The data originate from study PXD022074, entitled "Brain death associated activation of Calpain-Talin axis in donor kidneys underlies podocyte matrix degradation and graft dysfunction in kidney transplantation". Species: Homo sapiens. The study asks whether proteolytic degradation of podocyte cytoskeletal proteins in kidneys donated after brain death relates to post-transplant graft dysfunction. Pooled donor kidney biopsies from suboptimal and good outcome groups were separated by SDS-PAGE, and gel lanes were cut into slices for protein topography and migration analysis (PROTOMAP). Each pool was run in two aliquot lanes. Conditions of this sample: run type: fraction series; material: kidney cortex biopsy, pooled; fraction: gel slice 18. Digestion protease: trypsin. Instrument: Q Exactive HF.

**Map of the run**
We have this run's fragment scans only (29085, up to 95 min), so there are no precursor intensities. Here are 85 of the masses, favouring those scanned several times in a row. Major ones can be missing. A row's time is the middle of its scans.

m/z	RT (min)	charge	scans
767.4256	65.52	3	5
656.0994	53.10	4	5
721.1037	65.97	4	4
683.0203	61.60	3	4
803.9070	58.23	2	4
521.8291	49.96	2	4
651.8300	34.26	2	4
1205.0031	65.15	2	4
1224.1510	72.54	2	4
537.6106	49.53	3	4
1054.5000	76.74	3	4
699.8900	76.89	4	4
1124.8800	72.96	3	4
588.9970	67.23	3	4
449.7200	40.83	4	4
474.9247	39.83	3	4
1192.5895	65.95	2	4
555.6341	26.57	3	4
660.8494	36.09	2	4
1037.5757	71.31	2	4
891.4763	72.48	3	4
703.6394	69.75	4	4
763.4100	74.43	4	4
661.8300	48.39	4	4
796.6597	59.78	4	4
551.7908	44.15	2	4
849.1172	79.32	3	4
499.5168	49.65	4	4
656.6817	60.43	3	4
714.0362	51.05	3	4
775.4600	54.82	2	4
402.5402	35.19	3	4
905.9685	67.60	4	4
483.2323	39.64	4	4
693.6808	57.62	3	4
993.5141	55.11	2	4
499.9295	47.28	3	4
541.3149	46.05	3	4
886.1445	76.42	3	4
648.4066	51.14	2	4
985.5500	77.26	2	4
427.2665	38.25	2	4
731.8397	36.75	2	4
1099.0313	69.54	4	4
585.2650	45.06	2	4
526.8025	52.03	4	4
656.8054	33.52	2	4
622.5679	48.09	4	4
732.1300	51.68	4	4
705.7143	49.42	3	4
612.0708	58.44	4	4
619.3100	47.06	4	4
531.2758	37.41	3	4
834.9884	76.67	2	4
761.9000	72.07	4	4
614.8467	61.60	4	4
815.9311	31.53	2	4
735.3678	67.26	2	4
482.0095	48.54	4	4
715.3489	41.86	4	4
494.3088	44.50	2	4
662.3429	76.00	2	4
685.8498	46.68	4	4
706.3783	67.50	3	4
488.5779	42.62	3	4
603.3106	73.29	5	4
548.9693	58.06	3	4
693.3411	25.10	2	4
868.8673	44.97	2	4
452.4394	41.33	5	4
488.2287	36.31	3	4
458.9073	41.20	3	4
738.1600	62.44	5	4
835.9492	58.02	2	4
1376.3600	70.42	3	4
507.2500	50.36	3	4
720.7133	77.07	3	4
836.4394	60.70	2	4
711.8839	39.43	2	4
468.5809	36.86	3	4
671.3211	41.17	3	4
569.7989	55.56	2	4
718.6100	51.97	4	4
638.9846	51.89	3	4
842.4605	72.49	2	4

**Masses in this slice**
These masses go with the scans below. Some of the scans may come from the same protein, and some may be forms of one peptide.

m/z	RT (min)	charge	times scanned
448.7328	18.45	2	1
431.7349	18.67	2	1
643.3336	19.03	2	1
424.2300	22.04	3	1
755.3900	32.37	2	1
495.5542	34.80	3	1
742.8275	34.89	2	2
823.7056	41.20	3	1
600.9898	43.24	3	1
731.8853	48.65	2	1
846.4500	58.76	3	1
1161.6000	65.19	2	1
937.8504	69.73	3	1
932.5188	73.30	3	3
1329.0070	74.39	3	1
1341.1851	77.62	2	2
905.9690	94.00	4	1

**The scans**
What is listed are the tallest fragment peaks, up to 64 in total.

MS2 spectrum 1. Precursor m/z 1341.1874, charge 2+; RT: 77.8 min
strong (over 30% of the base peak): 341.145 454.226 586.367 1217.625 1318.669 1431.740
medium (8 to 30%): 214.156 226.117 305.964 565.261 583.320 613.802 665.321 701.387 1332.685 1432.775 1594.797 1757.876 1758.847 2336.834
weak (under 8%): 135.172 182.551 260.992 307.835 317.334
Interpreted peaks: 214.156 a(2), 226.117 int. PQ, 341.145 int. PQD, 454.226 int. LPQD, 565.261 b(5)-NH3, 586.367 y(5), 701.387 y(6), 1217.625 y(11), 1318.669 y(12), 1431.740 y(13), 1594.797 y(14), 1757.876 y(15)
Possible peptides: {"QLPQDLGTAYYLTSQAMVDNLALR": "strong"}
From: Enoyl-CoA hydratase domain-containing protein 3, mitochondrial (ECHDC3, Q96DC8)

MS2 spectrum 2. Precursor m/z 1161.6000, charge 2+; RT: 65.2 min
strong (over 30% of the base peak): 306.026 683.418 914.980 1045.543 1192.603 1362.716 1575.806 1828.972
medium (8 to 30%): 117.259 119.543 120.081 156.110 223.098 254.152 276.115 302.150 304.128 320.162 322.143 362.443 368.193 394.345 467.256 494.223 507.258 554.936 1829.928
Interpreted peaks: 120.081 immonium F, 254.152 int. PGV, 302.150 int. FAT-H2O, 304.128 b(3)-H2O, 320.162 int. FAT, 322.143 b(3), 368.193 int. PGVN, 467.256 int. PGVNV, 494.223 b(5), 683.418 y(7), 914.980 y(18)++, 1045.543 y(10), 1192.603 y(11), 1362.716 y(13), 1828.972 y(18)
Possible peptides: {"SSFATPGVNVGLFC(+71.04)STPGVALAR": "weak"}
From: Enoyl-CoA hydratase domain-containing protein 3, mitochondrial (ECHDC3, Q96DC8), if the peptide is right

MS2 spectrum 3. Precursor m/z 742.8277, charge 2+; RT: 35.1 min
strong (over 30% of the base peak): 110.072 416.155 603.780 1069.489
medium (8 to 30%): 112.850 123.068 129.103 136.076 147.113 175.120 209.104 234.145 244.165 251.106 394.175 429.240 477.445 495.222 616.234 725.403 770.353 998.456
Interpreted peaks: 110.072 immonium H, 129.103 y(1)-H2O, 136.076 immonium Y, 147.113 y(1), 209.104 int. HA, 234.145 y(2), 394.175 y(3), 416.155 b(3), 495.222 y(4), 603.780 y(10)++, 616.234 b(5), 770.353 y(6), 998.456 y(8), 1069.489 y(9)
Possible peptides: {"DYHAEVFQTC(+57.02)SK": "very strong"}
From: Enoyl-CoA hydratase domain-containing protein 3, mitochondrial (ECHDC3, Q96DC8)

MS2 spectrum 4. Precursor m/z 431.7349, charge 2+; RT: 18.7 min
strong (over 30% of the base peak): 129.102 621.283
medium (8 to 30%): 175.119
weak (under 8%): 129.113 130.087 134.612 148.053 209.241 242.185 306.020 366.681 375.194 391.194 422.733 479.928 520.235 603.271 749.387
Interpreted peaks: 129.113 immonium R, 175.119 y(1), 242.185 b(2), 366.681 y(6)-NH3++, 375.194 y(6)++, 391.194 y(3), 422.733 prec-H2O++, 520.235 y(4), 603.271 y(5)-H2O, 621.283 y(5), 749.387 y(6)
Possible peptides: {"LKTESER": "very strong"}
From: Vesicle transport protein USE1 (USE1, Q9NZ43)

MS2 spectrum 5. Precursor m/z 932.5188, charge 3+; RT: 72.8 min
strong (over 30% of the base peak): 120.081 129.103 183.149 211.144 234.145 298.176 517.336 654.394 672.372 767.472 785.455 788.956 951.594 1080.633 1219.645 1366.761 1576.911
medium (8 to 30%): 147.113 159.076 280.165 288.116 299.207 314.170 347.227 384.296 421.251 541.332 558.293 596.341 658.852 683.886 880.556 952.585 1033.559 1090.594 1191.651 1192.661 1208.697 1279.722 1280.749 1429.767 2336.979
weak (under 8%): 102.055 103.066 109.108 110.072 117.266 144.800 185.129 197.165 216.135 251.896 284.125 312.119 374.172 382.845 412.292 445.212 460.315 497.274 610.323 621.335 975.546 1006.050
Interpreted peaks: 102.055 immonium E, 110.072 immonium H, 120.081 immonium F, 129.103 y(1)-H2O, 147.113 y(1), 159.076 int. TG, 185.129 int. AL, 211.144 b(2)-NH3, 216.135 y(2)-H2O, 234.145 y(2), 280.165 int. PIS-H2O, 284.125 int. GEP, 288.116 int. TGE, 298.176 int. PIS, 299.207 b(3), 314.170 int. ALE, 347.227 y(3), 374.172 int. LEM, 384.296 a(4), 412.292 b(4), 445.212 int. ALEM, 460.315 y(4), 497.274 int. PISAQ, 517.336 y(5), 541.332 b(5), 596.341 y(11)-NH3++, 610.323 b(11)++, 654.394 y(6), 658.852 b(12)++, 672.372 b(6), 683.886 y(13)++, 767.472 y(7), 785.455 b(7), 788.956 y(15)++, 880.556 y(8), 951.594 y(9), 1006.050 y(19)++, 1033.559 b(9), 1080.633 y(10), 1090.594 b(10), 1191.651 y(11)-NH3, 1192.661 y(11)-NH3 isotope, 1208.697 y(11), 1219.645 b(11), 1279.722 y(12), 1366.761 y(13), 1429.767 b(13), 1576.911 y(15)
Possible peptides: {"KVALEMLFTGEPISAQEALLHGLLSK": "very strong"}
From: Enoyl-CoA hydratase domain-containing protein 3, mitochondrial (ECHDC3, Q96DC8)

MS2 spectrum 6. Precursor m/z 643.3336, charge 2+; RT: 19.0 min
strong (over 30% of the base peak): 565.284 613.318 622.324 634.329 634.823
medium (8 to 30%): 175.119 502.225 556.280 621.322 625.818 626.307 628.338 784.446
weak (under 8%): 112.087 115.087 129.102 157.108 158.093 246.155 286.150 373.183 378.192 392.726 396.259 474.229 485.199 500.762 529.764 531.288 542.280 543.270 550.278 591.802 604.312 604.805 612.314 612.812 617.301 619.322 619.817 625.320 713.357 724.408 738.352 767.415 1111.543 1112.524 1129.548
Interpreted peaks: 112.087 immonium R-NH3, 157.108 y(1)-H2O, 158.093 y(1)-NH3, 175.119 y(1), 246.155 y(2), 286.150 b(2), 373.183 b(3), 378.192 b(6)++, 392.726 y(7)++, 474.229 a(4), 485.199 b(4)-NH3, 500.762 y(9)++, 502.225 b(4), 531.288 y(5), 556.280 b(10)++, 565.284 y(10)++, 634.329 prec-H2O++, 634.823 prec-NH3++, 738.352 b(6)-NH3, 767.415 y(7)-NH3, 784.446 y(7), 1111.543 b(10), 1112.524 y(10)-NH3, 1129.548 y(10)
Possible peptides: {"RESEPRPTSAR": "very strong"}
From: Enoyl-CoA hydratase domain-containing protein 3, mitochondrial (ECHDC3, Q96DC8)

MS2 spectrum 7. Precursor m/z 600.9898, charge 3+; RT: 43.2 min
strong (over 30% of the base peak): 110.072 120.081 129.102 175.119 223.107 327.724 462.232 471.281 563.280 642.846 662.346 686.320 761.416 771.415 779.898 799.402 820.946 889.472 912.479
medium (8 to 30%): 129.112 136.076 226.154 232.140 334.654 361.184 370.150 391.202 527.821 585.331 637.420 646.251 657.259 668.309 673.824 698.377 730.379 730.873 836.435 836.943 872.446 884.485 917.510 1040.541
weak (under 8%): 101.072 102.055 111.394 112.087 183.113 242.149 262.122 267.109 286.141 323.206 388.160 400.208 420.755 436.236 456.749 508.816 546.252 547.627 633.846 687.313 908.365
Interpreted peaks: 101.072 immonium Q, 102.055 immonium E, 112.087 immonium R-NH3, 129.112 immonium R, 175.119 y(1), 223.107 y(4)-NH3++, 232.140 y(2), 242.149 int. IQ, 334.654 b(7)-H2O++, 361.184 y(3), 391.202 b(8)-H2O++, 400.208 b(8)++, 436.236 y(8)-H2O++, 456.749 b(9)++, 462.232 y(4), 546.252 y(5)-NH3, 563.280 y(5), 662.346 y(6), 668.309 b(7)-H2O, 686.320 b(7), 761.416 y(7), 771.415 a(8), 799.402 b(8), 872.446 y(8)-NH3, 889.472 y(8), 912.479 b(9), 1040.541 b(10)
Possible peptides: {"NRPSSGSLIQVVTTEGR": "very strong"}
From: Dihydropteridine reductase (QDPR, P09417)

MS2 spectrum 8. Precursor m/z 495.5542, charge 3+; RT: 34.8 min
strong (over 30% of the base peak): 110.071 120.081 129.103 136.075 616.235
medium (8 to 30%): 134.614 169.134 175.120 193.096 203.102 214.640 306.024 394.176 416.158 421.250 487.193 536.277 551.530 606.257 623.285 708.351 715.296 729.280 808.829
Same neutral mass as scan 3, in a different charge state and at about the same time. Recurring here: that scan's b(3), b(5) and y(3).
Interpreted peaks: 110.071 immonium H, 120.081 immonium F, 129.103 y(1)-H2O, 136.075 immonium Y, 394.176 y(3), 416.158 b(3), 487.193 b(4), 606.257 y(5)-NH3, 616.235 b(5), 623.285 y(5), 715.296 b(6)
Possible peptides: {"DYHAEVFQTC(+57.02)SK": "very strong"}
From: Enoyl-CoA hydratase domain-containing protein 3, mitochondrial (ECHDC3, Q96DC8)

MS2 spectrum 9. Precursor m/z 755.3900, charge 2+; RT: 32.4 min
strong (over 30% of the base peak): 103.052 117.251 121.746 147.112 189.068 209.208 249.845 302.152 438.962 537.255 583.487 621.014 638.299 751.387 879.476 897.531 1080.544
Interpreted peaks: 147.112 y(1), 189.068 b(2), 302.152 b(3), 537.255 y(5), 638.299 y(6), 751.387 y(7), 879.476 y(8)
Possible peptides: {"GMLQAEKLTSSSEK picked at isotope +1": "very strong"}
From: Vesicle transport protein USE1 (USE1, Q9NZ43)

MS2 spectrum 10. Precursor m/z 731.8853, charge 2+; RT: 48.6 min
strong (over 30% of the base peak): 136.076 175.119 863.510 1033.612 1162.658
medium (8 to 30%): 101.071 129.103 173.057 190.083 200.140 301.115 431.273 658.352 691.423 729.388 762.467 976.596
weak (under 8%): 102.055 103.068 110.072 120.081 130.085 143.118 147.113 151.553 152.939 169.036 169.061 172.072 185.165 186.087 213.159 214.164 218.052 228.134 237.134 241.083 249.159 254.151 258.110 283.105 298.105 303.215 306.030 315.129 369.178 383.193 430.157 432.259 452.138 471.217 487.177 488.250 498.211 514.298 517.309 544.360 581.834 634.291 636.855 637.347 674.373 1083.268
Interpreted peaks: 101.071 immonium Q, 102.055 immonium E, 120.081 immonium F, 173.057 b(2), 175.119 y(1), 186.087 int. GQ, 258.110 int. QE, 283.105 b(3)-H2O, 301.115 b(3), 303.215 y(2), 315.129 int. GQE, 430.157 b(4), 431.273 y(3), 432.259 y(7)++, 487.177 b(5), 517.309 y(9)++, 544.360 y(4), 581.834 y(10)++, 636.855 y(11)-H2O++, 637.347 y(11)-NH3++, 674.373 y(12)++, 691.423 y(5), 762.467 y(6), 863.510 y(7), 976.596 y(8), 1033.612 y(9), 1162.658 y(10)
Possible peptides: {"DGQEGITAFLQKR": "very strong"}
From: Enoyl-CoA hydratase domain-containing protein 3, mitochondrial (ECHDC3, Q96DC8)

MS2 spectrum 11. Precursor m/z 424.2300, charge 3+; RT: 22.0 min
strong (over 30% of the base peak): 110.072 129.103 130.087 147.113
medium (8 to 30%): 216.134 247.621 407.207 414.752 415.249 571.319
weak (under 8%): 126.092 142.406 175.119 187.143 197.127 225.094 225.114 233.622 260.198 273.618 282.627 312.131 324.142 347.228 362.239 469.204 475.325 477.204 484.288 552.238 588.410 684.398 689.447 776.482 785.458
Interpreted peaks: 110.072 immonium H, 129.103 y(1)-H2O, 130.087 y(1)-NH3, 147.113 y(1), 216.134 a(2), 260.198 y(2), 312.131 int. SHS, 347.228 y(3), 469.204 b(4)-NH3, 484.288 y(4), 571.319 y(5), 684.398 y(6), 785.458 y(7)
Possible peptides: {"KDNQTLSHSLK": "very strong"}
From: Vesicle transport protein USE1 (USE1, Q9NZ43)

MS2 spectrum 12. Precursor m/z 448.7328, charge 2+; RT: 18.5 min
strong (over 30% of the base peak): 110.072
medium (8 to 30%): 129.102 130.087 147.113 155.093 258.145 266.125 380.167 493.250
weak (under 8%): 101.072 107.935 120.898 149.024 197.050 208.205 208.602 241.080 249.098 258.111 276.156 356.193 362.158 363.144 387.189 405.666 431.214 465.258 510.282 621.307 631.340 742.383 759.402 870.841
Interpreted peaks: 101.072 immonium Q, 110.072 immonium H, 129.102 y(1)-H2O, 130.087 y(1)-NH3, 147.113 y(1), 249.098 b(2)-NH3, 258.145 y(2)-H2O, 266.125 b(2), 276.156 y(2), 356.193 int. QNL, 362.158 b(3)-H2O, 363.144 b(3)-NH3, 380.167 b(3), 387.189 y(3)-NH3, 465.258 a(4), 493.250 b(4), 621.307 b(5), 631.340 y(5), 742.383 y(6)-NH3, 759.402 y(6)
Possible peptides: {"HQNLQEK": "very strong"}
From: Vesicle transport protein USE1 (USE1, Q9NZ43)

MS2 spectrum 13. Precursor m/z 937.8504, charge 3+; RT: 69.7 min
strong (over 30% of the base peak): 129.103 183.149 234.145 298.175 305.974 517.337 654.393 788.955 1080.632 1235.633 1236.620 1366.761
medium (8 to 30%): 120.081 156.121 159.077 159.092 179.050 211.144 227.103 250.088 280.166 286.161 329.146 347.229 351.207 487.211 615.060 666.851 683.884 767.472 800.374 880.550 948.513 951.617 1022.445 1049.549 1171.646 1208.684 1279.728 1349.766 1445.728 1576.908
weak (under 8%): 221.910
Compared with scan 5, the neutral mass is about 15.99 Da heavier. Recurring here: that scan's y(8), y(10), y(11), y(12), y(13), y(13)++, y(15) and y(15)++. Shifted by that mass, divided by the ion's charge: scan 5's b(11) to 1235.633, b(12)++ to 666.851.
Interpreted peaks: 120.081 immonium F, 129.103 y(1)-H2O, 159.077 int. TG, 211.144 b(2)-NH3, 227.103 int. EP, 234.145 y(2), 280.166 int. PIS-H2O, 298.175 int. PIS, 329.146 int. AQE, 347.229 y(3), 517.337 y(5), 654.393 y(6), 666.851 b(12)++, 683.884 y(13)++, 767.472 y(7), 788.955 y(15)++, 880.550 y(8), 948.513 b(8), 951.617 y(9), 1080.632 y(10), 1208.684 y(11), 1235.633 b(11), 1279.728 y(12), 1349.766 y(13)-NH3, 1366.761 y(13), 1576.908 y(15)
Possible peptides: {"KVALEM(+15.99)LFTGEPISAQEALLHGLLSK": "very strong"}
From: Enoyl-CoA hydratase domain-containing protein 3, mitochondrial (ECHDC3, Q96DC8)

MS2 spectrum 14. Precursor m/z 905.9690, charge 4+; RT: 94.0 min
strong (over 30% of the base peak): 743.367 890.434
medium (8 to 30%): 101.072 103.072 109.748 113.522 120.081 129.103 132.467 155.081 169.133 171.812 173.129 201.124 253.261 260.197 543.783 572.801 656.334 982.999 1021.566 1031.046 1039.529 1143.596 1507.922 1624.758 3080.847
Interpreted peaks: 101.072 immonium Q, 120.081 immonium F, 129.103 y(1)-H2O, 155.081 int. GP, 173.129 a(2), 201.124 b(2), 260.197 y(2), 543.783 y(10)++, 656.334 y(6), 743.367 y(7), 890.434 y(8), 982.999 b(18)++, 1039.529 b(19)++, 1143.596 y(11), 1624.758 b(15)
Possible peptides: {"SLQSDILHDADSNDLKVIIISAEGPVFSSGHDLK": "strong"}
From: Enoyl-CoA hydratase domain-containing protein 3, mitochondrial (ECHDC3, Q96DC8)

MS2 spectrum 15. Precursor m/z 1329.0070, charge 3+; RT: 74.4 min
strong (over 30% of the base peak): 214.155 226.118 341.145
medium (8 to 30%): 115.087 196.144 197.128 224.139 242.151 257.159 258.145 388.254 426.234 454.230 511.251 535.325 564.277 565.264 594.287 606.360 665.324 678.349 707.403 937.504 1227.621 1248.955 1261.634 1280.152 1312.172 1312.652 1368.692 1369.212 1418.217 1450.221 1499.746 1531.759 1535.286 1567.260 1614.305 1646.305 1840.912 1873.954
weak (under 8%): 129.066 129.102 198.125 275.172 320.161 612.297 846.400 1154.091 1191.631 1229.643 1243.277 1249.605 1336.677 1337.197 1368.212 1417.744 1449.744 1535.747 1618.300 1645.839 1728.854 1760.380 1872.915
Interpreted peaks: 129.102 y(1)-H2O, 214.155 a(2), 224.139 b(2)-H2O, 242.151 b(2), 257.159 y(2)-H2O, 258.145 y(2)-NH3, 275.172 y(2), 320.161 int. TAF, 341.145 int. PQD, 388.254 y(3), 454.230 int. LPQD, 511.251 int. PQDLG, 535.325 y(4), 564.277 b(5)-H2O, 565.264 b(5)-NH3, 606.360 y(5), 612.297 int. PQDLGT, 678.349 b(6)-NH3, 707.403 y(6), 937.504 y(17)++, 1191.631 y(11), 1368.212 y(25)++, 1417.744 y(26)-CH4SO++, 1449.744 y(26)++, 1645.839 y(30)++
Possible peptides: {"QLPQDLGTAYYLTSQAM(+15.99)VDNLALRDGQEGITAFLQK": "strong"}
From: Enoyl-CoA hydratase domain-containing protein 3, mitochondrial (ECHDC3, Q96DC8)

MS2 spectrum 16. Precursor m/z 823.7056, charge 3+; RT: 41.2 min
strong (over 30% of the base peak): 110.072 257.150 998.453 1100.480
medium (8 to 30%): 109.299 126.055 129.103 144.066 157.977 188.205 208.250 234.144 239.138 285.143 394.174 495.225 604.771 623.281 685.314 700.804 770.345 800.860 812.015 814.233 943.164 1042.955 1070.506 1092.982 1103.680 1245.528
Compared with scan 3, this peptide measures about 984.45 Da heavier. Recurring here: that scan's y(2), y(3), y(4), y(6) and y(8).
Interpreted peaks: 110.072 immonium H, 129.103 y(1)-H2O, 144.066 a(1), 234.144 y(2), 257.150 a(2), 285.143 b(2), 394.174 y(3), 495.225 y(4), 623.281 y(5), 685.314 y(11)++, 700.804 b(11)++, 770.345 y(6), 998.453 y(8), 1092.982 y(18)++, 1100.480 b(9), 1245.528 b(10)-H2O
Possible peptides: {"(+42.01)-ELTEEQGRDYHAEVFQTC(+57.02)SK": "strong"}
From: Enoyl-CoA hydratase domain-containing protein 3, mitochondrial (ECHDC3, Q96DC8)

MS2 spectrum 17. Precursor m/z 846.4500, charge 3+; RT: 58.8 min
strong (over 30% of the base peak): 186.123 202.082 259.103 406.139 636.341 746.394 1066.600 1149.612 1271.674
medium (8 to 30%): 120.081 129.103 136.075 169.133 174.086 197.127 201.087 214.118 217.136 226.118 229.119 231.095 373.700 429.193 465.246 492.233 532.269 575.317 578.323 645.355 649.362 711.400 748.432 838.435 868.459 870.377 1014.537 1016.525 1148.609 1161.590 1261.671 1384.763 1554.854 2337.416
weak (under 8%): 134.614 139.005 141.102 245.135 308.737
Interpreted peaks: 129.103 y(1)-H2O, 169.133 int. PV-CO, 174.086 a(2), 197.127 int. PV, 202.082 b(2), 214.118 int. AAA, 226.118 int. PGA, 229.119 int. LD, 259.103 b(3), 373.700 y(6)++, 406.139 b(4), 465.246 int. PPGAAA, 636.341 y(11)++, 645.355 y(5), 746.394 y(6), 870.377 b(10), 1066.600 y(21)++, 1271.674 y(11), 1384.763 y(12), 1554.854 y(14)
Possible peptides: {"NSGM(+15.99)PPGAAAIAVLPVTLDTPMNRK": "strong"}
From: Dihydropteridine reductase (QDPR, P09417)

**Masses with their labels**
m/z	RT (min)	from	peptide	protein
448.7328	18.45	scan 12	HQNLQEK	USE1
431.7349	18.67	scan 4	LKTESER	USE1
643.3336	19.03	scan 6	RESEPRPTSAR	ECHDC3
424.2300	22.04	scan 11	KDNQTLSHSLK	USE1
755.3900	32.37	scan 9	GMLQAEKLTSSSEK picked at isotope +1	USE1
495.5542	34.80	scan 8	DYHAEVFQTC(+57.02)SK	ECHDC3
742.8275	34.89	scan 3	DYHAEVFQTC(+57.02)SK	ECHDC3
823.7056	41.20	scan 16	(+42.01)-ELTEEQGRDYHAEVFQTC(+57.02)SK	ECHDC3
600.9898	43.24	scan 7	NRPSSGSLIQVVTTEGR	QDPR
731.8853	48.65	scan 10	DGQEGITAFLQKR	ECHDC3
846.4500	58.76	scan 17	NSGM(+15.99)PPGAAAIAVLPVTLDTPMNRK	QDPR
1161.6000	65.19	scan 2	SSFATPGVNVGLFC(+71.04)STPGVALAR (only a guess)	ECHDC3, if the peptide is right
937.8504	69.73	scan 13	KVALEM(+15.99)LFTGEPISAQEALLHGLLSK	ECHDC3
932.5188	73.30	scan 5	KVALEMLFTGEPISAQEALLHGLLSK	ECHDC3
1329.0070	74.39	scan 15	QLPQDLGTAYYLTSQAM(+15.99)VDNLALRDGQEGITAFLQK	ECHDC3
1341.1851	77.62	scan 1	QLPQDLGTAYYLTSQAMVDNLALR	ECHDC3
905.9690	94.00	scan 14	SLQSDILHDADSNDLKVIIISAEGPVFSSGHDLK	ECHDC3

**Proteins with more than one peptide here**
- Scans 1, 3, 5, 6, 8, 10, 13, 14, 15 and 16: 8 peptides of Enoyl-CoA hydratase domain-containing protein 3, mitochondrial (ECHDC3, Q96DC8). These scans cover residues 41-51, 77-130, 197-222 and 258-294 of its 303 residues. Scan 2 may belong here too.
- Scans 4, 9, 11 and 12: 4 peptides of Vesicle transport protein USE1 (USE1, Q9NZ43). These scans cover residues 70-83, 165-171, 196-206 and 215-221 of its 259 residues.
- Scans 7 and 17: 2 peptides of Dihydropteridine reductase (QDPR, P09417). These scans cover residues 168-192 and 220-236 of its 244 residues.